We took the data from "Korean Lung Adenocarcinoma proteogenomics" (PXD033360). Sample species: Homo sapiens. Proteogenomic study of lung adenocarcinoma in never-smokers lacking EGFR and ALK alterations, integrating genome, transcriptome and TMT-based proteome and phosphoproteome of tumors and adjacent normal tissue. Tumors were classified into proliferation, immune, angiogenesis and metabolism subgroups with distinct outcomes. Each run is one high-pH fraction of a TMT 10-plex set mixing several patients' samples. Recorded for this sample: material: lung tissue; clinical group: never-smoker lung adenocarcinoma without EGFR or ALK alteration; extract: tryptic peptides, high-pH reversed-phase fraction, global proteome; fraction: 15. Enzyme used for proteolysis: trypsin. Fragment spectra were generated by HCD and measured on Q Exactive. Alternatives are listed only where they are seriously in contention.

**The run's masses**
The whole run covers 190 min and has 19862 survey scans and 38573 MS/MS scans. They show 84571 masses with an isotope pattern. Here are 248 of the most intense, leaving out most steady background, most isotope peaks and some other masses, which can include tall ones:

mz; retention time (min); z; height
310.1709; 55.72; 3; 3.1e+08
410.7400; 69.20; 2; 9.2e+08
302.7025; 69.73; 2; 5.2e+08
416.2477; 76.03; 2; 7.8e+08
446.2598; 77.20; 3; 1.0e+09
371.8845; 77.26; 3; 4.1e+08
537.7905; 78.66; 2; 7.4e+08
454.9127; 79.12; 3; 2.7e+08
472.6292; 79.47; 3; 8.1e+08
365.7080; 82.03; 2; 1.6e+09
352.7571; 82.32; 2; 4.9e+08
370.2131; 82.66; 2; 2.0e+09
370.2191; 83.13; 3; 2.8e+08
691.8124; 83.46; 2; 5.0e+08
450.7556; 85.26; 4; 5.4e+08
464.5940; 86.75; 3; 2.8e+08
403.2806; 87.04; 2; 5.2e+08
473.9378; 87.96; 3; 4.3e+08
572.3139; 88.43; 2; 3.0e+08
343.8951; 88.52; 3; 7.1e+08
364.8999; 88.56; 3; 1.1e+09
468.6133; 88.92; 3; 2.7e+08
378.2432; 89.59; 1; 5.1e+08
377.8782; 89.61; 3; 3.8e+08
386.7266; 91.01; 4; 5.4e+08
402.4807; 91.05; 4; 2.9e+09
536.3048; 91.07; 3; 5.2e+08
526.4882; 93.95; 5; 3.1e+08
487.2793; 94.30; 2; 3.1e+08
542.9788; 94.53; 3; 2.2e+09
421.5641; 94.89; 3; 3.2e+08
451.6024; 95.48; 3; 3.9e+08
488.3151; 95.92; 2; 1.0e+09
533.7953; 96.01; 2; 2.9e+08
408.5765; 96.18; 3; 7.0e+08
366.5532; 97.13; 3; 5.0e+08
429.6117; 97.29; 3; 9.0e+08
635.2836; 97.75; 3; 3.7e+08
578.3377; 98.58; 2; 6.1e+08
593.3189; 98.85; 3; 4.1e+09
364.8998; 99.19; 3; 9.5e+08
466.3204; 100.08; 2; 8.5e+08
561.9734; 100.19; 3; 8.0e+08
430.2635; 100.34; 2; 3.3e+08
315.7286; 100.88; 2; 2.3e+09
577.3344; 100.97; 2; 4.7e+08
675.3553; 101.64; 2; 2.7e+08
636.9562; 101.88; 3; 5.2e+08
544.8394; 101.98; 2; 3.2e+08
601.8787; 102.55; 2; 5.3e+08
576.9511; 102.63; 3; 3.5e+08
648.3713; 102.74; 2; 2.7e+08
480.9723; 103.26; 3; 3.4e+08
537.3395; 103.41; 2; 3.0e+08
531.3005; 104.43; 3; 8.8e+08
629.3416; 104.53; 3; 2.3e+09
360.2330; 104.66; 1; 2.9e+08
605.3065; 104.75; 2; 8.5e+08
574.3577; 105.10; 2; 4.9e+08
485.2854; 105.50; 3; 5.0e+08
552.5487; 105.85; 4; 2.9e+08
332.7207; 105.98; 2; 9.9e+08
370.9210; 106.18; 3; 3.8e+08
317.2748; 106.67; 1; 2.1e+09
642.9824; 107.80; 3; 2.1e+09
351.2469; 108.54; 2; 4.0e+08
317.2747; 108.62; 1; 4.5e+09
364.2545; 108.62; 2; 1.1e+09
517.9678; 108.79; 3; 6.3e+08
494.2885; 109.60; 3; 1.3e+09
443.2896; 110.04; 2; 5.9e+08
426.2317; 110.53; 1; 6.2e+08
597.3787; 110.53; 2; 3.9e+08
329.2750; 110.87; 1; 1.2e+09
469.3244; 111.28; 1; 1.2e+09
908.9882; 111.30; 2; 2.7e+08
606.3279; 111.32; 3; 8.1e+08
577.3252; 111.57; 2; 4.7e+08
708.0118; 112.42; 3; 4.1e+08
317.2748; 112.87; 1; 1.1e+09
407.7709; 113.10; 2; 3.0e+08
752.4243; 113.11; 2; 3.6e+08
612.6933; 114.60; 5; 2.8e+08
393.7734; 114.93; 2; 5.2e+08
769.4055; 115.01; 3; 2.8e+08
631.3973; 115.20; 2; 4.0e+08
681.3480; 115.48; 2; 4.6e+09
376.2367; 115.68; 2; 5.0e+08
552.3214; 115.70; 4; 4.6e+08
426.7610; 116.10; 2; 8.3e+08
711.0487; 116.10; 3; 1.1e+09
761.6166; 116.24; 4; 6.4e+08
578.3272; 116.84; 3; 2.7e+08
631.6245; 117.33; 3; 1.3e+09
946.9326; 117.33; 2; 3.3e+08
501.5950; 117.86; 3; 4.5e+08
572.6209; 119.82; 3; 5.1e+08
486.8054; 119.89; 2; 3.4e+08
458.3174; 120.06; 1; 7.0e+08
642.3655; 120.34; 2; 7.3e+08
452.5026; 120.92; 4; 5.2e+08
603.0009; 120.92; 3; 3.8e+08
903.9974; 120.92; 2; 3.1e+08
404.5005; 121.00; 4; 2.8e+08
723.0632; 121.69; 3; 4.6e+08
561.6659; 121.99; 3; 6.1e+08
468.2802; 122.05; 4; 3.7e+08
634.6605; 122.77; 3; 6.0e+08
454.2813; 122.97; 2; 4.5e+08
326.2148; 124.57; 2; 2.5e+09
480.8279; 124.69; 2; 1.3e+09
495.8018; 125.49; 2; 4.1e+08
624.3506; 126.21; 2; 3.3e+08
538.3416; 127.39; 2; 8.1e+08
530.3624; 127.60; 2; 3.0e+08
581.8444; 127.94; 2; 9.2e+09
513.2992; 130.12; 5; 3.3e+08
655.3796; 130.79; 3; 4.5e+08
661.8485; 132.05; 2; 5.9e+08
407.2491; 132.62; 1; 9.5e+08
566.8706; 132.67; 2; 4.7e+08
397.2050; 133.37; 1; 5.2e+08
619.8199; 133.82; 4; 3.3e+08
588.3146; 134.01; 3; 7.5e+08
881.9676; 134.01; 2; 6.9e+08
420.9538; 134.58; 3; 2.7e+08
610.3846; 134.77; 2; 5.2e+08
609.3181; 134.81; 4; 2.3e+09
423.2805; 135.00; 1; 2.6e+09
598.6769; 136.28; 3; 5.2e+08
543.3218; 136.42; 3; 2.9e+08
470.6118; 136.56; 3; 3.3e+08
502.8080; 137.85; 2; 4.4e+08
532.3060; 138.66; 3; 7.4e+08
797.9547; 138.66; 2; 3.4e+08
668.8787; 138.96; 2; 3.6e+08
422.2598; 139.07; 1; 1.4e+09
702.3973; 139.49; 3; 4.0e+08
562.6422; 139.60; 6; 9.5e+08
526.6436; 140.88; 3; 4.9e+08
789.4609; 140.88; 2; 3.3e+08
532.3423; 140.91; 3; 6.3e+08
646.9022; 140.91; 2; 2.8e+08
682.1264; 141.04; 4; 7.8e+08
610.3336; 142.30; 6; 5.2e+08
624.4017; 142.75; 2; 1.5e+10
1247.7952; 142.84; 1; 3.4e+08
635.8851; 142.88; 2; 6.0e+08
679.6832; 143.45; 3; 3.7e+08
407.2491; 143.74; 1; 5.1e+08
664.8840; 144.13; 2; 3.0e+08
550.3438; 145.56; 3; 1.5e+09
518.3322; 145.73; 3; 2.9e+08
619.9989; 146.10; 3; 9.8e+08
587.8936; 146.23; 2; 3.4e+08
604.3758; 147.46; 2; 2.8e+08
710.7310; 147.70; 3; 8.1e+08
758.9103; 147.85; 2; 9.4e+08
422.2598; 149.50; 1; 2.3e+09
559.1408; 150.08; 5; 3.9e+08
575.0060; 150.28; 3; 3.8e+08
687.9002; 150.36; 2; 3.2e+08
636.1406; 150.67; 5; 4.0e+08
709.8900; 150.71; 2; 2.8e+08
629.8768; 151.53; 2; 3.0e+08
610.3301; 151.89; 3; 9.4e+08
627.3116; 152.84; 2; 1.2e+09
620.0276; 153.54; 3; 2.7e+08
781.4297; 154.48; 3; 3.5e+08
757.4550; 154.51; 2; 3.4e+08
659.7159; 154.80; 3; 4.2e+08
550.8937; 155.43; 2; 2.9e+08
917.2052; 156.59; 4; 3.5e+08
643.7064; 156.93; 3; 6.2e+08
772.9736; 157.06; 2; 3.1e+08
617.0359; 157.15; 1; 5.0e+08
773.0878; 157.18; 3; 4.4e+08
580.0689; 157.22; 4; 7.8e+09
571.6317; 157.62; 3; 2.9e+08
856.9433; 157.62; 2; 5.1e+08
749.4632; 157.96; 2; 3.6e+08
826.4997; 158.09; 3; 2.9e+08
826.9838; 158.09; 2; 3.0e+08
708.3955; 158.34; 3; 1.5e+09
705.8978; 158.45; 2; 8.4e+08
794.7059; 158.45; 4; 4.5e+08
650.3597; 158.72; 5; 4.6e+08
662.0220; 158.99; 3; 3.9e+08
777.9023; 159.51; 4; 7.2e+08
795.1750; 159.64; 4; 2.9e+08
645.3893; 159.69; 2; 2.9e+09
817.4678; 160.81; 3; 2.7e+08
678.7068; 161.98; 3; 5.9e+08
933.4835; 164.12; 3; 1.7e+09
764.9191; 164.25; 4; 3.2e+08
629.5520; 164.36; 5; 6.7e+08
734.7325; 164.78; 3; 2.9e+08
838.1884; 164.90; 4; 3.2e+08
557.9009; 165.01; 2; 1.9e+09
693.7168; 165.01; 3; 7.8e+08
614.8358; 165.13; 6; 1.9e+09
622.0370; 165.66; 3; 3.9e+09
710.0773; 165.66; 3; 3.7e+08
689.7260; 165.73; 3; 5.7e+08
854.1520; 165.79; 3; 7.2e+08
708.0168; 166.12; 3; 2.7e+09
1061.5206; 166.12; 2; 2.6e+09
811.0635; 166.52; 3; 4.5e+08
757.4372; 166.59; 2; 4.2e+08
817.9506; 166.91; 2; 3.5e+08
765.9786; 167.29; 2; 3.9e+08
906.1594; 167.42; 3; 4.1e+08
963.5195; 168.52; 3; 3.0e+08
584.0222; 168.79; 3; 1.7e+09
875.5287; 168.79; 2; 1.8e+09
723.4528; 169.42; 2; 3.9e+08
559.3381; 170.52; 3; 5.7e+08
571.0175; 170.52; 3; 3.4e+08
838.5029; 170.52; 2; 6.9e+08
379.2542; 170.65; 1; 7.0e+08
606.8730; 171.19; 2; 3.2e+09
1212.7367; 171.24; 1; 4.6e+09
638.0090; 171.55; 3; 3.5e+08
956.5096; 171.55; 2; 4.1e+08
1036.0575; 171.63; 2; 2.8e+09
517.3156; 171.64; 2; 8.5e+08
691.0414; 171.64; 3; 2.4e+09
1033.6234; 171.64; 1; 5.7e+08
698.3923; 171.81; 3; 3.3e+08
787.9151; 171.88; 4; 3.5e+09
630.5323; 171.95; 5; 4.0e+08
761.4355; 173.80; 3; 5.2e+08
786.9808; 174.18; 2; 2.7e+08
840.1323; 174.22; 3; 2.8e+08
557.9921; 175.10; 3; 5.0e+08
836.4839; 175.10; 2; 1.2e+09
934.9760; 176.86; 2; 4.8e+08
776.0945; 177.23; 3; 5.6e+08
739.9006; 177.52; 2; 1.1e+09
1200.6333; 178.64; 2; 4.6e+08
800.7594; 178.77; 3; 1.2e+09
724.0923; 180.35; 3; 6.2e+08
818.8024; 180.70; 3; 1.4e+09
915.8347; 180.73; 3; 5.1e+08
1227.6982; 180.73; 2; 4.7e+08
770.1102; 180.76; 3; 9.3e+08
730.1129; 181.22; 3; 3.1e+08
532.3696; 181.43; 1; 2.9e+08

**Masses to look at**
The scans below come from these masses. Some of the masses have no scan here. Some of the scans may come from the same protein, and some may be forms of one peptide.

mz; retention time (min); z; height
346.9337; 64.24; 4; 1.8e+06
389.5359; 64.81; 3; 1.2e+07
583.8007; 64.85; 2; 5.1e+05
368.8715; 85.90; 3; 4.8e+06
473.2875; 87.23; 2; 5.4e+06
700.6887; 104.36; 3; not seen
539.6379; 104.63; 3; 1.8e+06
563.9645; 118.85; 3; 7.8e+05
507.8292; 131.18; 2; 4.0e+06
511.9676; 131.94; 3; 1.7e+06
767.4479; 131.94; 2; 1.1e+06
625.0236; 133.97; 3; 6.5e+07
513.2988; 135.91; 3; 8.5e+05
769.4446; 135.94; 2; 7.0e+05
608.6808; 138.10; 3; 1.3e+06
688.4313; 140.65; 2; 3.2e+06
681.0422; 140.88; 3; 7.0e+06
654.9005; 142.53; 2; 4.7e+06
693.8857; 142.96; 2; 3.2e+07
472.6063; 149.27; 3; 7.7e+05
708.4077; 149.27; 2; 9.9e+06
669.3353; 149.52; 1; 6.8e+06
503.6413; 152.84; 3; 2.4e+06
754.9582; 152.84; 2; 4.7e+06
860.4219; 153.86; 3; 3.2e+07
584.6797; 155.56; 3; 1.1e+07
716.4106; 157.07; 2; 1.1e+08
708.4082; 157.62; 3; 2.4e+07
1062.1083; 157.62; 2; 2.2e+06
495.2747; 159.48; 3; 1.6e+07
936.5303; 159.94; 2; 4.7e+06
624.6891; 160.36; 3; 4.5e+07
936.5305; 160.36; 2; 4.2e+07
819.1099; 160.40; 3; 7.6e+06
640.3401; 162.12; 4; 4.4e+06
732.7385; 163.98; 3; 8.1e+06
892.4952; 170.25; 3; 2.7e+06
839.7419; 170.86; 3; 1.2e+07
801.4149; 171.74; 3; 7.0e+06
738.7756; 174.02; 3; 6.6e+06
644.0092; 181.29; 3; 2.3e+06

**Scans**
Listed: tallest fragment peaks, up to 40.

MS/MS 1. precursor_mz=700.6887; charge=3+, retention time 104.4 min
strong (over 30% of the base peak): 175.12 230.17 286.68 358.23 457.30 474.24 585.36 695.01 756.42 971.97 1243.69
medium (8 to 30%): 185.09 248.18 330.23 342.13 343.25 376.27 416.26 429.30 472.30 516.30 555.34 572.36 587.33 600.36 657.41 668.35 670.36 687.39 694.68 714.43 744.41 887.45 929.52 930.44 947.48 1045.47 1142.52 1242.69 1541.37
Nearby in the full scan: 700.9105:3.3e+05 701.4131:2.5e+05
Rank 1: (tmt)-QVQNGPSPDEMDIQRR as its M+1 isotope
Match confidence: near certain
From: Ena/VASP-like protein (EVL, Q9UI08)
Ion assignments: 230.17 is tag ion, 286.68 is y4^2, 457.30 is b2, 358.23 is b1, 175.12 is y1, 585.36 is b3, 474.24 is y7^2, 756.42 is b5, 695.01 is p-NH3^3 isotope, 330.23 is a1, 429.30 is a2, 1142.52 is y9-NH3, 930.44 is y7-NH3, 687.39 is y5, 1045.47 is y8-NH3, 555.34 is y4-NH3, 342.13 is int(PDE), 947.48 is y7, 572.36 is y4, 670.36 is y5-NH3, 185.09 is int(PS), 694.68 is p-NH3^3

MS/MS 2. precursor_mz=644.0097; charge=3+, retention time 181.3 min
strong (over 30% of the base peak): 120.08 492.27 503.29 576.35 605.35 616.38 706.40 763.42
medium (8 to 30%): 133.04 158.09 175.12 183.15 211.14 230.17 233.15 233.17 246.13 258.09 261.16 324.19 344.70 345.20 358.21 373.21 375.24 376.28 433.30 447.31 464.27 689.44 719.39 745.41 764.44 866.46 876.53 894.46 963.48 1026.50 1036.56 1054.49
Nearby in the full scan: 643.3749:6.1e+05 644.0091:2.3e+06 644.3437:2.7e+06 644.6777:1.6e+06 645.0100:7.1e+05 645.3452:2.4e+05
Rank 1: (tmt)-DFLTGMC(cam)LFLQSLR
Match confidence: near certain
From: Mannose-1-phosphate guanylyltransferase catalytic subunit beta (GMPPB, Q9Y5P6)
Ion assignments: 763.42 is b5, 616.38 is y5, 492.27 is b2, 120.08 is imm(F), 605.35 is b3, 503.29 is y4, 706.40 is b4, 876.53 is y7, 345.20 is b1, 894.46 is b6, 175.12 is y1, 133.04 is imm(C(cam)), 230.17 is tag ion, 375.24 is y3, 464.27 is a2, 1054.49 is b7, 1036.56 is y8, 866.46 is a6, 233.17 is int(FL-CO), 1026.50 is a7, 745.41 is b5-H2O, 261.16 is int(FL), 358.21 is y3-NH3, 158.09 is y1-NH3

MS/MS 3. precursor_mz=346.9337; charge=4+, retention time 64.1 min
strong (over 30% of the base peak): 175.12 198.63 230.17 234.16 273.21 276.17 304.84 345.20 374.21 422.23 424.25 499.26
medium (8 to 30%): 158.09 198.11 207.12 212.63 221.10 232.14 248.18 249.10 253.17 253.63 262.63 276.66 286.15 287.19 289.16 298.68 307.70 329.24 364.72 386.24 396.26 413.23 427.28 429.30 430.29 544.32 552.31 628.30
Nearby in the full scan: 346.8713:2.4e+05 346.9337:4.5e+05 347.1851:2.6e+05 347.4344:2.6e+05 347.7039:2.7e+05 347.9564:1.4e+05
Rank 1: (tmt)-DLRNDEHTR
Match confidence: near certain
From: Transforming protein RhoA (RHOA, P61586)
Ion assignments: 345.20 is b1, 276.17 is y2, 422.23 is b5^2, 175.12 is y1, 230.17 is tag ion, 499.26 is int(LRND), 413.23 is y3, 207.12 is y3^2, 158.09 is y1-NH3, 262.63 is y4-H2O^2, 307.70 is b3^2, 430.29 is a2, 198.11 is y3-H2O^2, 364.72 is b4^2

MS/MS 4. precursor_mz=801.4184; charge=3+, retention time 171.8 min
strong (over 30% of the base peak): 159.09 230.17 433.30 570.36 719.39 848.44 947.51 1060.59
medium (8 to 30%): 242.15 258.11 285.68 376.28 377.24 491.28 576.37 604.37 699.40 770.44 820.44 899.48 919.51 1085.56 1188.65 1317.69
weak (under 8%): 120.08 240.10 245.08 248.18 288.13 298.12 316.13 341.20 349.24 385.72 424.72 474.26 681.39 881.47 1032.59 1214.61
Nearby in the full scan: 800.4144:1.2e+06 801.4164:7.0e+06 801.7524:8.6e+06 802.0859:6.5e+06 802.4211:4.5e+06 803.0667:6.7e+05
Rank 1: (tmt)-FNIDEVLQEWEAEHGK(tmt)
Match confidence: near certain
From: REST corepressor 1 (RCOR1, Q9UKL0)
Ion assignments: 848.44 is b5, 433.30 is y2, 947.51 is b6, 570.36 is y3, 719.39 is b4, 230.17 is tag ion, 159.09 is imm(W), 1060.59 is b7, 770.44 is y5, 376.28 is y1, 285.68 is y3^2, 491.28 is b2, 699.40 is y4, 899.48 is y6, 1317.69 is b9, 604.37 is b3, 1188.65 is b8, 919.51 is a6, 242.15 is int(LQ), 820.44 is a5, 1085.56 is y7, 377.24 is b1, 258.11 is int(QE), 576.37 is a3, 385.72 is y5^2, 474.26 is b2-NH3, 316.13 is int(EW), 881.47 is y6-H2O, 1214.61 is y8, 341.20 is y4-H2O^2, 245.08 is int(DE), 681.39 is y4-H2O, 240.10 is int(QE-H2O), 349.24 is a1, 298.12 is int(EW-H2O), 1032.59 is a7, 288.13 is int(EW-CO), 120.08 is imm(F)

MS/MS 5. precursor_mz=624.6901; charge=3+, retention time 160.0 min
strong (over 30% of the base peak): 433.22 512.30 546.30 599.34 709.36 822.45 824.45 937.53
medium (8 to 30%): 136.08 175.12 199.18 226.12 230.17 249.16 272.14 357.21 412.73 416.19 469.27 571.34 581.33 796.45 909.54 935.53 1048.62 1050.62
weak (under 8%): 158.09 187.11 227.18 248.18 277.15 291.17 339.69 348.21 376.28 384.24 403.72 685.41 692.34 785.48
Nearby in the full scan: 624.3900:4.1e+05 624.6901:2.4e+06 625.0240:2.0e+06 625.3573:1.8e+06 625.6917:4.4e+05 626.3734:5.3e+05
Rank 1: (tmt)-PGQSPQLLIYLGSNR
Match confidence: near certain
From: Immunoglobulin kappa variable 2D-28 (IGKV2D-28, P01615)
Ion assignments: 824.45 is b6, 599.34 is b4, 709.36 is y6, 433.22 is y4, 822.45 is y7, 937.53 is b7, 512.30 is b3, 546.30 is y5, 226.12 is int(PQ), 230.17 is tag ion, 935.53 is y8, 796.45 is a6, 1050.62 is b8, 136.08 is imm(Y), 581.33 is b4-H2O, 175.12 is y1, 571.34 is a4, 249.16 is int(IY-CO), 909.54 is a7, 416.19 is y4-NH3, 199.18 is int(LL-CO), 1048.62 is y9, 272.14 is y2-NH3, 227.18 is int(LL), 277.15 is int(IY), 384.24 is b2, 158.09 is y1-NH3, 692.34 is y6-NH3

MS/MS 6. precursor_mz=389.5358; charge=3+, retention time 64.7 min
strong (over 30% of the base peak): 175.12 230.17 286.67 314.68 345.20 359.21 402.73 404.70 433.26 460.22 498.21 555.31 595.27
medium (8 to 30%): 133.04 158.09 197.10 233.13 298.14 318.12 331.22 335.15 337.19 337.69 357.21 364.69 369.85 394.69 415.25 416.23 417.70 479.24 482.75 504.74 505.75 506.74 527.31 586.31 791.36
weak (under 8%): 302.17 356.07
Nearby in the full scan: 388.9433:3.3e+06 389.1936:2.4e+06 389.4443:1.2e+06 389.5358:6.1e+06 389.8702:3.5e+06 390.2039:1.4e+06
Rank 1: (tmt)-EGRPYC(cam)R
Match confidence: near certain
From: Transforming growth factor beta-1-induced transcript 1 protein (TGFB1I1, O43294)
Ion assignments: 595.27 is y4, 175.12 is y1, 498.21 is y3, 404.70 is y6^2, 230.17 is tag ion, 555.31 is b3-NH3, 286.67 is b3^2, 359.21 is b1, 335.15 is y2, 416.23 is b2, 791.36 is y6-NH3, 298.14 is y4^2, 158.09 is y1-NH3, 318.12 is y2-NH3, 133.04 is imm(C(cam)), 331.22 is a1

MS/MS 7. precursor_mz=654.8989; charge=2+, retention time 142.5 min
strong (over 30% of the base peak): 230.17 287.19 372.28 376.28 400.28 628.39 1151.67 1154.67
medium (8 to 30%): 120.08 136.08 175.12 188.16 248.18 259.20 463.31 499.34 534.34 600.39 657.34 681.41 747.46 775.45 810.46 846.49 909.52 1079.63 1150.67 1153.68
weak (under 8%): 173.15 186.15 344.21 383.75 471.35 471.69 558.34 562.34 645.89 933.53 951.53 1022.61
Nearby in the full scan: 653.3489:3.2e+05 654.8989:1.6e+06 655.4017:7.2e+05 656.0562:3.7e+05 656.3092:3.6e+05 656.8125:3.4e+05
Rank 1: (tmt)-GIVEFASK(tmt)
Match confidence: near certain
From: Splicing factor, proline- and glutamine-rich (SFPQ, P23246)
Ion assignments: 230.17 is tag ion, 400.28 is b2, 628.39 is b4, 287.19 is b1, 376.28 is y1, 372.28 is a2, 775.45 is b5, 681.41 is y4, 499.34 is b3, 463.31 is y2, 810.46 is y5, 909.52 is y6, 846.49 is b6, 534.34 is y3, 600.39 is a4, 747.46 is a5, 120.08 is imm(F), 259.20 is a1, 471.35 is a3, 933.53 is b7, 645.89 is p-H2O^2, 1022.61 is y7

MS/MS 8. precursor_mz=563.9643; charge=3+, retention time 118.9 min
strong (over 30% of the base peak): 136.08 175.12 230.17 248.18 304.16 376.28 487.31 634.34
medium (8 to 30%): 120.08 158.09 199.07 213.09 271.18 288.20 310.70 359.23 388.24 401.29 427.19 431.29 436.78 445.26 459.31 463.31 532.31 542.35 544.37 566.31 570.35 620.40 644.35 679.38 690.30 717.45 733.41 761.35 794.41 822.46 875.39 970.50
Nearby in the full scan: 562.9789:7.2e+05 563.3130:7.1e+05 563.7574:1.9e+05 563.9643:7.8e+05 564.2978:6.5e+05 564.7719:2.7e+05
Rank 1: (tmt)-ASVM(ox)VYDDTSK(tmt)
Match confidence: near certain
From: Ena/VASP-like protein (EVL, Q9UI08)
Ion assignments: 230.17 is tag ion, 136.08 is imm(Y), 376.28 is y1, 487.31 is b3, 634.34 is b4, 463.31 is y2, 459.31 is a3, 388.24 is b2, 794.41 is y5, 679.38 is y4, 570.35 is b4-CH4SO, 733.41 is b5

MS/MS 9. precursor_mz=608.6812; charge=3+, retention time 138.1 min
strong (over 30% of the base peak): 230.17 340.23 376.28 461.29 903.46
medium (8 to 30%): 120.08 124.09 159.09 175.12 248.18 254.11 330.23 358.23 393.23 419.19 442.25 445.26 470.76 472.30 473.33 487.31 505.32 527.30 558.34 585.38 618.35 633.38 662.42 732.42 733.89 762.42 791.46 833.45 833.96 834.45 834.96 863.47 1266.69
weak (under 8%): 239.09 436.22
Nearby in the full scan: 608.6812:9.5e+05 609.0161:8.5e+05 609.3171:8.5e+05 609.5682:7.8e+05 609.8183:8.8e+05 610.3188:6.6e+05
Rank 1: (tmt)-QSLTEDLEFRK(tmt)
Match confidence: near certain
From: Lamin-B1 (LMNB1, P20700)
Ion assignments: 230.17 is tag ion, 461.29 is y5^2, 376.28 is y1, 903.46 is b6, 340.23 is y3^2, 445.26 is b2, 358.23 is b1, 558.34 is b3, 662.42 is y3-NH3, 120.08 is imm(F), 791.46 is y4-NH3, 330.23 is a1, 1266.69 is y8

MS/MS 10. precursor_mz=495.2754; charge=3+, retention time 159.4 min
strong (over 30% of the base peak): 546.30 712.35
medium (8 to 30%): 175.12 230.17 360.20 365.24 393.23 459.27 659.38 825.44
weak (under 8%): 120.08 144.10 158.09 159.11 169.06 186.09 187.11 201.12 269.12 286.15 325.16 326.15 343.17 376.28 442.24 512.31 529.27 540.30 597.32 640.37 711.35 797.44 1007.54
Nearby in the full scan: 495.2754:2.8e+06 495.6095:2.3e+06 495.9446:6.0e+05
Rank 1: (tmt)-YFGDIISVGQR
Match confidence: near certain
From: Isochorismatase domain-containing protein 1 (ISOC1, Q96CN7)
Ion assignments: 712.35 is b4, 546.30 is y5, 360.20 is y3, 825.44 is b5, 175.12 is y1, 459.27 is y4, 230.17 is tag ion, 393.23 is b1, 659.38 is y6, 365.24 is a1, 597.32 is b3, 159.11 is int(SV-CO), 540.30 is b2, 186.09 is int(GQ), 343.17 is y3-NH3, 797.44 is a5, 158.09 is y1-NH3, 187.11 is int(SV), 120.08 is imm(F), 286.15 is y2-NH3, 1007.54 is b7-H2O, 442.24 is y4-NH3, 201.12 is int(IS), 529.27 is y5-NH3, 512.31 is a2

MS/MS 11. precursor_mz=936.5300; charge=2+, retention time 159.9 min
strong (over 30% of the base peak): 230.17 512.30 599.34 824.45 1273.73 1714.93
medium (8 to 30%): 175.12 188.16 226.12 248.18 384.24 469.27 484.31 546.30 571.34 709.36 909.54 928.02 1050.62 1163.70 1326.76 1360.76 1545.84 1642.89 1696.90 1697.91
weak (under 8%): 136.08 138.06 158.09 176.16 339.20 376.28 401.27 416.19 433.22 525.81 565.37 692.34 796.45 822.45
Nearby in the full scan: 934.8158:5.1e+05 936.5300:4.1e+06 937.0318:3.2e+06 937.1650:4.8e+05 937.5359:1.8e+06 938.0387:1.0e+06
The same neutral mass as scan 5, at another charge and at about the same time. The peaks in common include that scan's b4, b6, b8, y1, y4, y5, y6 and y7.
Rank 1: (tmt)-PGQSPQLLIYLGSNR
Match confidence: near certain
From: Immunoglobulin kappa variable 2D-28 (IGKV2D-28, P01615)
Ion assignments: 230.17 is tag ion, 1273.73 is y11, 512.30 is b3, 824.45 is b6, 599.34 is b4, 1050.62 is b8, 1360.76 is y12, 1163.70 is b9, 484.31 is a3, 175.12 is y1, 571.34 is a4, 384.24 is b2, 928.02 is p-NH3^2, 709.36 is y6, 226.12 is int(PQ), 1545.84 is y14, 546.30 is y5, 1326.76 is b10, 433.22 is y4, 136.08 is imm(Y), 416.19 is y4-NH3, 822.45 is y7, 692.34 is y6-NH3, 339.20 is int(PQL), 565.37 is int(PQLLI), 158.09 is y1-NH3, 796.45 is a6

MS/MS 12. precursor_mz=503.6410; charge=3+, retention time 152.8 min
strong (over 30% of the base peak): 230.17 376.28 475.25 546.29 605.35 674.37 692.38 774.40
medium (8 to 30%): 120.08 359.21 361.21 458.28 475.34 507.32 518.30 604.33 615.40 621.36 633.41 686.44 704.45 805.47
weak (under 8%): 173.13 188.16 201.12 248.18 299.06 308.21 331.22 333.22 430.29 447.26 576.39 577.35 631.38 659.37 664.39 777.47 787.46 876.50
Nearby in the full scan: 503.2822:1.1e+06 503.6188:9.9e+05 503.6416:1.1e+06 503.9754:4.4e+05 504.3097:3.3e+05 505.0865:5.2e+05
Rank 1: (tmt)-EVFSIAGTVK(tmt)
Match confidence: near certain
From: Myelin expression factor 2 (MYEF2, Q9P2K5)
Ion assignments: 376.28 is y1, 692.38 is b4, 230.17 is tag ion, 674.37 is b4-H2O, 605.35 is b3, 458.28 is b2, 475.34 is y2, 359.21 is b1, 633.41 is y4, 120.08 is imm(F), 615.40 is y4-H2O, 805.47 is b5, 704.45 is y5, 686.44 is y5-H2O, 664.39 is a4, 201.12 is int(SI), 173.13 is int(SI-CO), 308.21 is y4-H2O^2, 787.46 is b5-H2O, 777.47 is a5, 430.29 is a2, 576.39 is y3, 577.35 is a3, 331.22 is a1, 447.26 is int(VFSI), 876.50 is b6
Apparently also in the isolation window: (tmt)-MNALDLNMK(tmt), charge 3, m/z 503.28; its peaks: 475.25 is b2, 507.32 is y2, 546.29 is b3, 621.36 is y3, 659.37 is b4, 774.40 is b5

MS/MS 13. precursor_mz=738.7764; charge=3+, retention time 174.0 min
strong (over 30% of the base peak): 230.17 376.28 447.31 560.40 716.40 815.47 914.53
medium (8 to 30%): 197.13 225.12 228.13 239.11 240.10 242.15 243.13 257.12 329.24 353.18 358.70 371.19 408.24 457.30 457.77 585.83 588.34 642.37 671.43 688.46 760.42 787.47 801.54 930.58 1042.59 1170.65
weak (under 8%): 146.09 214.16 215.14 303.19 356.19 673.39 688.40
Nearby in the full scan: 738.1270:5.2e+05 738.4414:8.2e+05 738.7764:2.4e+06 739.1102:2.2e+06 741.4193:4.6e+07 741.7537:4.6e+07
Rank 1: (tmt)-VQMQVVQQLELQLAK(tmt) as its M+1 isotope
Match confidence: toss-up
Other candidates: (tmt)-VQMQVVQQLEIQLAK(tmt) as its M+1 isotope - toss-up
The sequence fits with Ile and with Leu.
From: Forkhead box protein P1 (FOXP1, Q9H334) (or a close relative)
Ion assignments (top candidate): 815.47 is b5, 447.31 is y2, 716.40 is b4, 914.53 is b6, 376.28 is y1, 560.40 is y3, 230.17 is tag ion, 457.30 is b2, 688.46 is y4, 1042.59 is b7, 588.34 is b3, 801.54 is y5, 257.12 is int(QQ), 228.13 is int(QV), 242.15 is int(QL), 671.43 is y4-NH3, 930.58 is y6, 353.18 is int(QLE-H2O), 1170.65 is b8, 243.13 is int(LE), 371.19 is int(QLE), 225.12 is int(LE-H2O), 787.47 is a5, 329.24 is b1, 356.19 is int(VQQ), 688.40 is a4, 214.16 is int(QL-CO), 215.14 is int(LE-CO)

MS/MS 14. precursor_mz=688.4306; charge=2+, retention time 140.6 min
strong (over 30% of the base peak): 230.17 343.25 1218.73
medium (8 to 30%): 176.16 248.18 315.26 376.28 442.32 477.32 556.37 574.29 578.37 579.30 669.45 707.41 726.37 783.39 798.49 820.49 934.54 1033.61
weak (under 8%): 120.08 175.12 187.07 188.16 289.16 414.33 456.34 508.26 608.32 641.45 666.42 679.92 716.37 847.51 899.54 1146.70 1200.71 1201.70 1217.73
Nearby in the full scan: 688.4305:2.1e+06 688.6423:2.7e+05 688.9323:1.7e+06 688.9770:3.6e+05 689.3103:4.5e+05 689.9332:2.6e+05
Rank 1: (tmt)-LVNLETTK(tmt)
Match confidence: near certain
From: Protein disulfide-isomerase A2 (PDIA2, Q13087)
Ion assignments: 230.17 is tag ion, 343.25 is b1, 556.37 is b3, 315.26 is a1, 376.28 is y1, 578.37 is y3, 442.32 is b2, 934.54 is y6, 1033.61 is y7, 707.41 is y4, 798.49 is b5, 477.32 is y2, 669.45 is b4, 820.49 is y5, 679.92 is p-NH3^2, 414.33 is a2, 641.45 is a4, 899.54 is b6

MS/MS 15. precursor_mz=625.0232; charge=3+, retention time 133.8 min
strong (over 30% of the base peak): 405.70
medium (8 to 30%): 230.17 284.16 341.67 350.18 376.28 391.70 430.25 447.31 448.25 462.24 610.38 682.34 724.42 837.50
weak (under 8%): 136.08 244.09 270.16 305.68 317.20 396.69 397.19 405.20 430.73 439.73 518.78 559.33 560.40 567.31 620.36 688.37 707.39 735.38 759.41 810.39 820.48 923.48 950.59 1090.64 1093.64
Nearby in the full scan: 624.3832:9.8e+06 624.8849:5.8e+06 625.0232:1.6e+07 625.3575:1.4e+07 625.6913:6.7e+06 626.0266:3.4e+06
Rank 1: (tmt)-AEHDQLLLNYAK(tmt)
Match confidence: near certain
From: Lamin-B1 (LMNB1, P20700)
Ion assignments: 405.70 is b5^2, 341.67 is b4^2, 462.24 is b6^2, 682.34 is b4, 376.28 is y1, 447.31 is y2, 724.42 is y4, 230.17 is tag ion, 610.38 is y3, 430.25 is b2, 837.50 is y5, 284.16 is b3^2, 810.39 is b5, 567.31 is b3, 923.48 is b6, 707.39 is y4-NH3, 397.19 is b5-NH3^2, 518.78 is b7^2, 950.59 is y6, 820.48 is y5-NH3, 396.69 is b5-H2O^2, 244.09 is int(DQ), 136.08 is imm(Y)

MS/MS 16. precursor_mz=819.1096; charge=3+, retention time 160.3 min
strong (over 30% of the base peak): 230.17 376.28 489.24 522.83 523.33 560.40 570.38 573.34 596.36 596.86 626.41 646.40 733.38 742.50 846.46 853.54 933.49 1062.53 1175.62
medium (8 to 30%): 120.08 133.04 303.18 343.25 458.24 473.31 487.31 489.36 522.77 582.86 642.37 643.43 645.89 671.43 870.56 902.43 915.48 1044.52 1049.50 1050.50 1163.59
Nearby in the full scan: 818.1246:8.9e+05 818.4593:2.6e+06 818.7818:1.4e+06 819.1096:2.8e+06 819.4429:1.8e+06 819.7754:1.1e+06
Rank 1: (tmt)-ITEC(cam)LSELC(cam)SVQVM(ox)ALK(tmt)
Match confidence: very likely
From: Transportin-3 (TNPO3, Q9Y5L0)
Ion assignments: 1062.53 is b7, 230.17 is tag ion, 376.28 is y1, 733.38 is b4, 846.46 is b5, 742.50 is y5-CH4SO, 573.34 is b3, 1175.62 is b8, 933.49 is b6, 560.40 is y3, 870.56 is y6-CH4SO, 915.48 is b6-H2O, 343.25 is b1, 489.36 is y2, 133.04 is imm(C(cam)), 643.43 is y4-CH4SO, 1044.52 is b7-H2O

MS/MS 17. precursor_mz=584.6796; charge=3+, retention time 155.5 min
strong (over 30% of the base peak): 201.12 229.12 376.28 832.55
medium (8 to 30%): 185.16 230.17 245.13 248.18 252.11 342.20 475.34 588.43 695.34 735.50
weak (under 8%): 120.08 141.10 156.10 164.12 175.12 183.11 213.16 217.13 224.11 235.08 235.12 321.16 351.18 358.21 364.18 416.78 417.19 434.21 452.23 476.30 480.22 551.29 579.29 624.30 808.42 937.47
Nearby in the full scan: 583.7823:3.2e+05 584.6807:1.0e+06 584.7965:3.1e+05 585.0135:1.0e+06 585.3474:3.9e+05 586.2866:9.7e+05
Rank 1: DILVEVNHPFIVK(tmt)
Match confidence: near certain
From: Ribosomal protein S6 kinase alpha-3 (RPS6KA3, P51812) (or a close relative)
Ion assignments: 201.12 is a2, 832.55 is y5, 229.12 is b2, 376.28 is y1, 475.34 is y2, 588.43 is y3, 230.17 is tag ion, 735.50 is y4, 185.16 is int(LV-CO), 245.13 is int(PF), 342.20 is b3, 252.11 is int(NH), 213.16 is int(LV), 217.13 is int(PF-CO), 358.21 is int(PFI), 224.11 is int(NH-CO), 235.12 is int(HP), 120.08 is imm(F), 351.18 is int(VNH), 480.22 is int(EVNH), 416.78 is y5^2

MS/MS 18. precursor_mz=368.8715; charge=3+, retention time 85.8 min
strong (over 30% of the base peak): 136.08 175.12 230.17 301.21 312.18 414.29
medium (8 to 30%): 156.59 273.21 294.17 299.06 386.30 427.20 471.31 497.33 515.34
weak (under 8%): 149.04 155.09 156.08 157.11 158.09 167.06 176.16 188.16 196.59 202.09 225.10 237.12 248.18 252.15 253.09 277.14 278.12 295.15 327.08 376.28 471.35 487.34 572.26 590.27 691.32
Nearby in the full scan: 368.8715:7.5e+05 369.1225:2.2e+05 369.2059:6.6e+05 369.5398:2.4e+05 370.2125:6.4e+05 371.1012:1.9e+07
Rank 1: (tmt)-ALTYDHR
Match confidence: near certain
From: Dihydrolipoyllysine-residue succinyltransferase component of 2-oxoglutarate dehydrogenase complex, mitochondrial (DLST, P36957)
Ion assignments: 312.18 is y2, 301.21 is b1, 136.08 is imm(Y), 414.29 is b2, 175.12 is y1, 230.17 is tag ion, 273.21 is a1, 515.34 is b3, 386.30 is a2, 427.20 is y3, 497.33 is b3-H2O, 294.17 is y2-H2O, 156.59 is y2^2, 487.34 is a3, 590.27 is y4, 253.09 is int(DH), 295.15 is y2-NH3, 158.09 is y1-NH3, 572.26 is y4-H2O, 157.11 is y1-H2O, 225.10 is int(DH-CO), 691.32 is y5

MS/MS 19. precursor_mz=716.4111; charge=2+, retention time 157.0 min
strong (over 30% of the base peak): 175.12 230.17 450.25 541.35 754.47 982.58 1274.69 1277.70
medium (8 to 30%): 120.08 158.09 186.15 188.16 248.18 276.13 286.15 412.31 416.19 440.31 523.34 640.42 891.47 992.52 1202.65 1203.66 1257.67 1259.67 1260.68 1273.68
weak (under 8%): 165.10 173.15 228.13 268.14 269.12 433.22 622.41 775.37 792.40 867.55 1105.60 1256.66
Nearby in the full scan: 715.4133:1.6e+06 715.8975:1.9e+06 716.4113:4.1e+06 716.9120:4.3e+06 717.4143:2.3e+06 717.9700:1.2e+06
Rank 1: (tmt)-PLTVNLDFQR
Match confidence: near certain
From: Acid ceramidase (ASAH1, Q13510)
Ion assignments: 230.17 is tag ion, 450.25 is y3, 175.12 is y1, 982.58 is b7, 541.35 is b3, 754.47 is b5, 120.08 is imm(F), 440.31 is b2, 640.42 is b4, 412.31 is a2, 286.15 is y2-NH3, 992.52 is y8, 276.13 is int(FQ), 891.47 is y7, 158.09 is y1-NH3, 523.34 is b3-H2O, 433.22 is y3-NH3, 867.55 is b6, 1105.60 is y9, 792.40 is y6, 228.13 is int(NL), 775.37 is y6-NH3, 622.41 is b4-H2O

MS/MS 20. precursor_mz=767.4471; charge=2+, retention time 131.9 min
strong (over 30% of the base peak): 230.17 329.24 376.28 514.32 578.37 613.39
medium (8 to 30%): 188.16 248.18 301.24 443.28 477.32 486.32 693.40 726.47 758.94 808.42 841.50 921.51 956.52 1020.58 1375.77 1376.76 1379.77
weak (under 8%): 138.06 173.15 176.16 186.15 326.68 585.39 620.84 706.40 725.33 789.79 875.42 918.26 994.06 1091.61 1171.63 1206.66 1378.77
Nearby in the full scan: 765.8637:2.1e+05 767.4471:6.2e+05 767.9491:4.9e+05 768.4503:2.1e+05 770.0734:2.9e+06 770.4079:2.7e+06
Rank 1: (tmt)-VNAVIDDTTK(tmt)
Match confidence: near certain
From: Dihydrolipoyllysine-residue succinyltransferase component of 2-oxoglutarate dehydrogenase complex, mitochondrial (DLST, P36957)
Ion assignments: 230.17 is tag ion, 613.39 is b4, 376.28 is y1, 514.32 is b3, 578.37 is y3, 329.24 is b1, 693.40 is y4, 921.51 is y6, 956.52 is b7, 443.28 is b2, 486.32 is a3, 808.42 is y5, 301.24 is a1, 1020.58 is y7, 841.50 is b6, 726.47 is b5, 758.94 is p-NH3^2, 477.32 is y2, 1091.61 is y8, 585.39 is a4

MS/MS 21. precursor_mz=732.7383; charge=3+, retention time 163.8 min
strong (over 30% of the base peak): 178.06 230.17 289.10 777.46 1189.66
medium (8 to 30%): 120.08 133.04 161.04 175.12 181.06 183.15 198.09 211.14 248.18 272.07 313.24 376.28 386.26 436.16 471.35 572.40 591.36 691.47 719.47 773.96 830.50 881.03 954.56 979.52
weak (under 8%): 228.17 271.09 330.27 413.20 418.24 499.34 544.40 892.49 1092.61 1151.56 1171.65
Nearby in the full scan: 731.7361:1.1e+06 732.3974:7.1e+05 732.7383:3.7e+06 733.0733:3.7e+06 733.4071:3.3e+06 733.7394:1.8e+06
Rank 1: C(cam)QFTLK(tmt)PISDSVGVFLR
Match confidence: near certain
From: Calcium uniporter protein, mitochondrial (MCU, Q8NE86)
Ion assignments: 230.17 is tag ion, 1189.66 is y11, 289.10 is b2, 777.46 is y7, 719.47 is int(FTLK(tmt)), 572.40 is int(TLK(tmt)), 133.04 is a1, 979.52 is y9, 183.15 is int(PI-CO), 773.96 is y12^2, 175.12 is y1, 120.08 is imm(F), 830.50 is y13^2, 272.07 is b2-NH3, 471.35 is int(LK(tmt)), 954.56 is y15^2, 436.16 is b3, 591.36 is y5, 881.03 is y14^2, 211.14 is int(PI), 1092.61 is y10, 892.49 is y8, 271.09 is b2-H2O, 413.20 is int(PISD), 418.24 is y3-NH3, 1171.65 is y11-H2O

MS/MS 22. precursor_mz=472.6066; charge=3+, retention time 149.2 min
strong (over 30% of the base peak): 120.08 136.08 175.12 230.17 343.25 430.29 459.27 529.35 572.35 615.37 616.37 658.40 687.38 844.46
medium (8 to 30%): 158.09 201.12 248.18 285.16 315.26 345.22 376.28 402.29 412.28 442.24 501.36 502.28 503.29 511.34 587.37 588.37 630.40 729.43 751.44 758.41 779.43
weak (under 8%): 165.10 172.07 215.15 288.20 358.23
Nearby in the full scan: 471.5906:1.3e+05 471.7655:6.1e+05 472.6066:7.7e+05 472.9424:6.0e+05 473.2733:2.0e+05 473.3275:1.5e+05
Rank 1: (tmt)-LSVEADINGLR
Match confidence: near certain
From: Keratin, type I cytoskeletal 17 (KRT17, Q04695) (or a close relative), a common contaminant
Ion assignments: 430.29 is b2, 459.27 is y4, 529.35 is b3, 658.40 is b4, 230.17 is tag ion, 844.46 is b6, 572.35 is y5, 343.25 is b1, 175.12 is y1, 687.38 is y6, 442.24 is y4-NH3, 501.36 is a3, 345.22 is y3, 758.41 is y7, 412.28 is b2-H2O, 315.26 is a1, 158.09 is y1-NH3, 511.34 is b3-H2O, 630.40 is a4, 402.29 is a2, 729.43 is b5, 285.16 is int(ING), 172.07 is int(NG), 288.20 is y2

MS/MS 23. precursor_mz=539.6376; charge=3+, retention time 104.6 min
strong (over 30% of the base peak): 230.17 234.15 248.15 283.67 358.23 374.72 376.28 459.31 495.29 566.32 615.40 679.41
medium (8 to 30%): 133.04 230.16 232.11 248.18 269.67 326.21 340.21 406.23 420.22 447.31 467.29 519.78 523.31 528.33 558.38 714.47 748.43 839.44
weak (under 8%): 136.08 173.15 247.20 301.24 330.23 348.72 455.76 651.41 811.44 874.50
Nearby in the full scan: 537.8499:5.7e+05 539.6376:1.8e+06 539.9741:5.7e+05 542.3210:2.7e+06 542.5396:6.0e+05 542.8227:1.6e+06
Rank 1: (tmt)-QHALC(cam)VGVM(ox)K(tmt)
Match confidence: near certain
From: Malignant T-cell-amplified sequence 1 (MCTS1, Q9ULC4) (or a close relative)
Ion assignments: 283.67 is b3^2, 248.15 is b2^2, 230.17 is tag ion, 495.29 is b2, 615.40 is y4-CH4SO, 566.32 is b3, 459.31 is y2-CH4SO, 376.28 is y1, 679.41 is b4, 358.23 is b1, 340.21 is b4^2, 420.22 is b5^2, 523.31 is y2, 714.47 is y5-CH4SO, 133.04 is imm(C(cam)), 558.38 is y3-CH4SO, 467.29 is a2, 839.44 is b5, 874.50 is y6-CH4SO, 330.23 is a1, 811.44 is a5, 651.41 is a4

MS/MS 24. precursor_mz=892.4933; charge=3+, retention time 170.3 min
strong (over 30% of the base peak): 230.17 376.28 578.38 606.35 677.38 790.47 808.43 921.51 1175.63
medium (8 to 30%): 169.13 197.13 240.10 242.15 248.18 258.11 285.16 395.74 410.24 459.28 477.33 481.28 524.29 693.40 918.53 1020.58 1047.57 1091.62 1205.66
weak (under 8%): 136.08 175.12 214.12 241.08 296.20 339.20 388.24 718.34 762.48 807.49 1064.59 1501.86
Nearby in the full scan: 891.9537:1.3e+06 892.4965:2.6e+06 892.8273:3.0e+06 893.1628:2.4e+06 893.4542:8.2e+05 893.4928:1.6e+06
Against scan 20, this peptide measures about 1141.58 Da heavier. The peaks in common include scan 20's y1, y2, y3, y4, y5, y6, y7 and y8.
Rank 1: (tmt)-ASAFALQEQPVVNAVIDDTTK(tmt)
Match confidence: near certain
From: Dihydrolipoyllysine-residue succinyltransferase component of 2-oxoglutarate dehydrogenase complex, mitochondrial (DLST, P36957)
Ion assignments: 677.38 is b5, 790.47 is b6, 606.35 is b4, 921.51 is y6, 1175.63 is b9, 230.17 is tag ion, 376.28 is y1, 808.43 is y5, 578.38 is y3, 918.53 is b7, 693.40 is y4, 1047.57 is b8, 197.13 is int(PV), 169.13 is int(PV-CO), 459.28 is b3, 1020.58 is y7, 258.11 is int(QE), 477.33 is y2, 285.16 is int(VNA), 481.28 is int(PVVNA), 1205.66 is y9, 242.15 is int(LQ), 240.10 is int(QE-H2O), 410.24 is int(PVVN), 1091.62 is y8, 388.24 is b2, 296.20 is int(PVV), 214.12 is int(VN), 762.48 is a6

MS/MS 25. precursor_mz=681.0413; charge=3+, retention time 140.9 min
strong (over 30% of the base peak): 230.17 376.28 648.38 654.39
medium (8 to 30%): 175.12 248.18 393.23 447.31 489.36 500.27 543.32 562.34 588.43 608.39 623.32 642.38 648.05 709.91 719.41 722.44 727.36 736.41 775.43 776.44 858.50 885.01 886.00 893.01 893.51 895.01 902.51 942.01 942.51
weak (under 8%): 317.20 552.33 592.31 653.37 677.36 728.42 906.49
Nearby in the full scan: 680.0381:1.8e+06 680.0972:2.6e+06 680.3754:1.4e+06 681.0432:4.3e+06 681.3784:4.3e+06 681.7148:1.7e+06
Rank 1: (tmt)-SNS(ph)VEK(tmt)PVSSILSR
Match confidence: likely
Other candidates: (tmt)-S(ph)NSVEK(tmt)PVSSILSR - long shot
The peaks do not settle the modification site.
From: Ena/VASP-like protein (EVL, Q9UI08)
Ion assignments (top candidate): 648.38 is p-H3PO4^3, 230.17 is tag ion, 858.50 is y8, 175.12 is y1, 543.32 is b6-H3PO4^2, 608.39 is y9^2, 500.27 is b3-H3PO4, 722.44 is y11^2, 592.31 is b6^2, 317.20 is b1, 728.42 is b10-H3PO4^2

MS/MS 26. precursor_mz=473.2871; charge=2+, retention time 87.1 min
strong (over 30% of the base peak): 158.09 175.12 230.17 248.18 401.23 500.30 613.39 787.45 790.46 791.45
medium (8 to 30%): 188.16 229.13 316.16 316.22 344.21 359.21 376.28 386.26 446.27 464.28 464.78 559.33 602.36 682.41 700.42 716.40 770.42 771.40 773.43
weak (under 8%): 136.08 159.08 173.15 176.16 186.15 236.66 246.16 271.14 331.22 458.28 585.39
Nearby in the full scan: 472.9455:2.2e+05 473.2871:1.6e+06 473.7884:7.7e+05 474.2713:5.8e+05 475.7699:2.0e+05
Rank 1: (tmt)-NGVISAR
Match confidence: near certain
From: Proline dehydrogenase 1, mitochondrial (PRODH, O43272) (or a close relative)
Ion assignments: 175.12 is y1, 500.30 is b3, 230.17 is tag ion, 613.39 is b4, 401.23 is b2, 158.09 is y1-NH3, 700.42 is b5, 682.41 is b5-H2O, 602.36 is y6, 229.13 is y2-NH3, 316.16 is y3-NH3, 344.21 is b1, 464.78 is p-NH3^2, 464.28 is p-H2O^2, 316.22 is a1, 446.27 is y4, 159.08 is int(SA), 246.16 is y2, 585.39 is a4

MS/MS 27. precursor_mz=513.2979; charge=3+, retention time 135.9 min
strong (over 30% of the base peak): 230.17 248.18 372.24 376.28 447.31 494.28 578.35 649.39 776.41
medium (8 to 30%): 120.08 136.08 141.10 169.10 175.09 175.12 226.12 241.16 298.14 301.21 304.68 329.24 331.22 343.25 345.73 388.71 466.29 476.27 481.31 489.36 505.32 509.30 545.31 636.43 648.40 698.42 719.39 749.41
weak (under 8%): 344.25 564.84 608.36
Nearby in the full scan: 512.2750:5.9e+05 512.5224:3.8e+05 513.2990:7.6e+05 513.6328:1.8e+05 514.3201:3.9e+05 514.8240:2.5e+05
Rank 1: (tmt)-TYPQGLAMAK(tmt)
Match confidence: near certain
From: Ras-related C3 botulinum toxin substrate 1 (RAC1, P63000)
Ion assignments: 494.28 is b2, 376.28 is y1, 230.17 is tag ion, 447.31 is y2, 776.41 is b5, 578.35 is y3, 649.39 is y4, 331.22 is b1, 719.39 is b4, 136.08 is imm(Y), 466.29 is a2, 226.12 is int(PQ), 476.27 is b2-H2O

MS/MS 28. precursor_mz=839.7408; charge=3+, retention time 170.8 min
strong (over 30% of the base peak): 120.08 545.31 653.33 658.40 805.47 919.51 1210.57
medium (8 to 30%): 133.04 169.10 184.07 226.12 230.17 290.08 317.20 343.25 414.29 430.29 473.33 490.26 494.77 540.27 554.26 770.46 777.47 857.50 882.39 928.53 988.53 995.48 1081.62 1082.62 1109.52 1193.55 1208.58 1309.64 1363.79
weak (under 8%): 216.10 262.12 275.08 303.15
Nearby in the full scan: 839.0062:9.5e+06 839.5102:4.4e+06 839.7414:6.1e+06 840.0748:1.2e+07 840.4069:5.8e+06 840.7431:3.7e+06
Rank 1: (tmt)-SLDLFNC(cam)EVTNLNDYRESV
Match confidence: near certain
From: Acidic leucine-rich nuclear phosphoprotein 32 family member B (ANP32B, Q92688)
Ion assignments: 658.40 is b4, 545.31 is b3, 653.33 is y5, 805.47 is b5, 120.08 is imm(F), 919.51 is b6, 1210.57 is y10, 882.39 is y7, 230.17 is tag ion, 1208.58 is b8, 1109.52 is y9, 995.48 is y8, 777.47 is a5, 490.26 is y4, 290.08 is int(C(cam)E), 317.20 is b1, 430.29 is b2, 1193.55 is y10-NH3, 1309.64 is y11, 133.04 is imm(C(cam)), 262.12 is int(FN), 216.10 is int(TN), 275.08 is int(NC(cam))

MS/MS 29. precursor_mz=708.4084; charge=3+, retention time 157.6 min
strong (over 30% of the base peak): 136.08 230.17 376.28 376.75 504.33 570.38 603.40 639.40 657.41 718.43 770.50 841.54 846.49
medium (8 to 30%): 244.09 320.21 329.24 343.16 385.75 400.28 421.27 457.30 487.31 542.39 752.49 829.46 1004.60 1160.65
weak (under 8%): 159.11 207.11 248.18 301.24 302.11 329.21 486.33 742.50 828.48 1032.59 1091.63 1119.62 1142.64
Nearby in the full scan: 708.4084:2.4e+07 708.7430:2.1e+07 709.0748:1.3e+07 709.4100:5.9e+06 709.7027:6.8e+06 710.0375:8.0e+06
Rank 1: (tmt)-VAGISLAYSSVQDVQK(tmt)
Match confidence: near certain
From: ADP-ribosylhydrolase ARH3 (ADPRS, Q9NX46)
Ion assignments: 841.54 is b7, 657.41 is b5, 504.33 is y2, 136.08 is imm(Y), 770.50 is b6, 376.28 is y1, 639.40 is b5-H2O, 230.17 is tag ion, 718.43 is y4, 603.40 is y3, 570.38 is b4, 846.49 is y5, 457.30 is b3, 752.49 is b6-H2O, 487.31 is y2-NH3, 829.46 is y5-NH3, 1160.65 is b10-H2O, 1004.60 is b8, 329.24 is b1, 244.09 is int(QD), 542.39 is a4, 343.16 is int(VQD), 400.28 is b2, 486.33 is y2-H2O, 1032.59 is y7, 828.48 is y5-H2O, 301.24 is a1, 1119.62 is y8, 1091.63 is b9, 742.50 is a6

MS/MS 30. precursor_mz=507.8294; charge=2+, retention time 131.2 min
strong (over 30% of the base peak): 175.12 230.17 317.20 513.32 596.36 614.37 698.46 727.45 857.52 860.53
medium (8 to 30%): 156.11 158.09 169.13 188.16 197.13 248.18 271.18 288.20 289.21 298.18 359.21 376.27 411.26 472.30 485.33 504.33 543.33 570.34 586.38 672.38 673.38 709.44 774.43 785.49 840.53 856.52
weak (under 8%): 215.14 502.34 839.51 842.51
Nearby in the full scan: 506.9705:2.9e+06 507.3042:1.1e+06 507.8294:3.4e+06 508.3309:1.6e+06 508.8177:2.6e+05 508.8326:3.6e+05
Rank 1: (tmt)-SPVTLLR
Match confidence: likely
From: Transportin-3 (TNPO3, Q9Y5L0), if the peptide is right
Ion assignments: 175.12 is y1, 614.37 is b4, 230.17 is tag ion, 317.20 is b1, 727.45 is b5, 698.46 is y6, 513.32 is b3, 596.36 is b4-H2O, 289.21 is a1, 271.18 is y2-NH3, 298.18 is int(PVT), 158.09 is y1-NH3, 709.44 is b5-H2O, 485.33 is a3, 840.53 is b6, 169.13 is int(PV-CO), 411.26 is int(PVTL), 197.13 is int(PV), 288.20 is y2, 586.38 is a4, 502.34 is y4, 215.14 is int(TL)

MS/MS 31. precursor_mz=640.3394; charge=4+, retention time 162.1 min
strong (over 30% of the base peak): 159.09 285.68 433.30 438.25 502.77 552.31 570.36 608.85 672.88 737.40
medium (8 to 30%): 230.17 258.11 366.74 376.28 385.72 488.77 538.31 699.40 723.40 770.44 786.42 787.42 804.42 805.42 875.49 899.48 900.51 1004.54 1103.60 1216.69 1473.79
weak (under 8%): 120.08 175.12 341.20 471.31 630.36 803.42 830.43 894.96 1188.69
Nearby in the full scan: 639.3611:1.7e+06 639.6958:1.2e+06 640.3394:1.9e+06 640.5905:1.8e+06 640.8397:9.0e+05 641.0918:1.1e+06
Relative to scan 4, the neutral mass is about 156.10 Da heavier. The peaks in common include scan 4's y1, y2, y3, y3^2, y4, y5, y5^2 and y6. Moved by the same mass: that scan's b4 to 875.49 (b5 here), b5 to 1004.54 (b6 here), b6 to 1103.60 (b7 here), b7 to 1216.69 (b8 here), b9 to 1473.79 (b10 here).
Rank 1: (tmt)-RFNIDEVLQEWEAEHGK(tmt)
Match confidence: near certain
From: REST corepressor 1 (RCOR1, Q9UKL0)
Ion assignments: 433.30 is y2, 438.25 is b5^2, 159.09 is imm(W), 737.40 is b10^2, 552.31 is b7^2, 502.77 is b6^2, 285.68 is y3^2, 570.36 is y3, 672.88 is b9^2, 608.85 is b8^2, 230.17 is tag ion, 376.28 is y1, 770.44 is y5, 1004.54 is b6, 875.49 is b5, 699.40 is y4, 1103.60 is b7, 1216.69 is b8, 899.48 is y6, 385.72 is y5^2, 258.11 is int(QE), 1473.79 is b10, 120.08 is imm(F), 630.36 is b3-NH3, 894.96 is b12^2, 830.43 is b11^2, 341.20 is y4-H2O^2, 1188.69 is a8

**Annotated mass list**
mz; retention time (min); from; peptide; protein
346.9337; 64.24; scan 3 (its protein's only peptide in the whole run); (tmt)-DLRNDEHTR; RHOA (rests on one peptide)
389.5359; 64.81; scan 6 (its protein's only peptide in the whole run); (tmt)-EGRPYC(cam)R; TGFB1I1 (rests on one peptide)
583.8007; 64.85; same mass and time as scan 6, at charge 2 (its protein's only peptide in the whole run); (tmt)-EGRPYC(cam)R; TGFB1I1 (rests on one peptide)
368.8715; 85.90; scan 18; (tmt)-ALTYDHR; DLST
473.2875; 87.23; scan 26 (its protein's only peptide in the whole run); (tmt)-NGVISAR; PRODH (or a close relative) (rests on one peptide)
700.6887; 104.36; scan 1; (tmt)-QVQNGPSPDEMDIQRR as its M+1 isotope; EVL
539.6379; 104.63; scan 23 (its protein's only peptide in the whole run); (tmt)-QHALC(cam)VGVM(ox)K(tmt); MCTS1 (or a close relative) (rests on one peptide)
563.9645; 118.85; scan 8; (tmt)-ASVM(ox)VYDDTSK(tmt); EVL
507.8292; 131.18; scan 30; (tmt)-SPVTLLR (uncertain); TNPO3, if the peptide is right
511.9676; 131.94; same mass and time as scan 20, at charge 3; (tmt)-VNAVIDDTTK(tmt); DLST
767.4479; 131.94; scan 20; (tmt)-VNAVIDDTTK(tmt); DLST
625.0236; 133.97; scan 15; (tmt)-AEHDQLLLNYAK(tmt); LMNB1
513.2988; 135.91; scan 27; (tmt)-TYPQGLAMAK(tmt); RAC1
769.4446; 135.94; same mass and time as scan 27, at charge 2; (tmt)-TYPQGLAMAK(tmt); RAC1
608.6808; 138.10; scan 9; (tmt)-QSLTEDLEFRK(tmt); LMNB1
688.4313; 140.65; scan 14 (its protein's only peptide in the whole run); (tmt)-LVNLETTK(tmt); PDIA2 (rests on one peptide)
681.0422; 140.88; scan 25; (tmt)-SNS(ph)VEK(tmt)PVSSILSR (site uncertain); EVL
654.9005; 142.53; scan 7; (tmt)-GIVEFASK(tmt); SFPQ
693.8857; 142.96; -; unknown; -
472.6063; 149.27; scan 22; (tmt)-LSVEADINGLR; KRT17 (or a close relative), a contaminant
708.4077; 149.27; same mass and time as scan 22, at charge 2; (tmt)-LSVEADINGLR; KRT17 (or a close relative), a contaminant
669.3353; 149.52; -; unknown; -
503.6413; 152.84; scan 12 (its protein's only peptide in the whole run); (tmt)-EVFSIAGTVK(tmt); MYEF2 (rests on one peptide)
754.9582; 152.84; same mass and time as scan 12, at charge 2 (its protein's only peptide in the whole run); (tmt)-EVFSIAGTVK(tmt); MYEF2 (rests on one peptide)
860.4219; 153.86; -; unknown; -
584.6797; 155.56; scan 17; DILVEVNHPFIVK(tmt); RPS6KA3 (or a close relative)
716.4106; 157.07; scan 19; (tmt)-PLTVNLDFQR; ASAH1
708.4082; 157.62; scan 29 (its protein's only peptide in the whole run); (tmt)-VAGISLAYSSVQDVQK(tmt); ADPRS (rests on one peptide)
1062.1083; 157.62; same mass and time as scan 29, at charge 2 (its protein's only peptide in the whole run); (tmt)-VAGISLAYSSVQDVQK(tmt); ADPRS (rests on one peptide)
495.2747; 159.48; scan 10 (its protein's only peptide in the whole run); (tmt)-YFGDIISVGQR; ISOC1 (rests on one peptide)
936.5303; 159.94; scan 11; (tmt)-PGQSPQLLIYLGSNR; IGKV2D-28
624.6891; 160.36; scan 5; (tmt)-PGQSPQLLIYLGSNR; IGKV2D-28
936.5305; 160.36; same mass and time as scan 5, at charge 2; (tmt)-PGQSPQLLIYLGSNR; IGKV2D-28
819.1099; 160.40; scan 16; (tmt)-ITEC(cam)LSELC(cam)SVQVM(ox)ALK(tmt); TNPO3
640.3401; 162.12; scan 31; (tmt)-RFNIDEVLQEWEAEHGK(tmt); RCOR1
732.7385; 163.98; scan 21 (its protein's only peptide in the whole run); C(cam)QFTLK(tmt)PISDSVGVFLR; MCU (rests on one peptide)
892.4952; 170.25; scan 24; (tmt)-ASAFALQEQPVVNAVIDDTTK(tmt); DLST
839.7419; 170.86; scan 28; (tmt)-SLDLFNC(cam)EVTNLNDYRESV; ANP32B
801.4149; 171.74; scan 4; (tmt)-FNIDEVLQEWEAEHGK(tmt); RCOR1
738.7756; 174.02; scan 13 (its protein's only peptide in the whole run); (tmt)-VQMQVVQQLELQLAK(tmt) as its M+1 isotope (I or L uncertain); FOXP1 (or a close relative) (rests on one peptide)
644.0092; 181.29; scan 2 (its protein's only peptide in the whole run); (tmt)-DFLTGMC(cam)LFLQSLR; GMPPB (rests on one peptide)

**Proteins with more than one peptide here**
- Scans 1, 8 and 25: 3 peptides of Ena/VASP-like protein (EVL, Q9UI08). These scans cover residues 11-21, 124-139 and 329-342 of its 416 residues.
- Scans 4 and 31: 2 peptides of REST corepressor 1 (RCOR1, Q9UKL0). These scans cover residues 430-446 of its 485 residues.
- Scans 9 and 15: 2 peptides of Lamin-B1 (LMNB1, P20700). These scans cover residues 112-123 and 199-209 of its 586 residues.
- Scans 18, 20 and 24: 3 peptides of Dihydrolipoyllysine-residue succinyltransferase component of 2-oxoglutarate dehydrogenase complex, mitochondrial (DLST, P36957). These scans cover residues 287-307 and 419-425 of its 453 residues.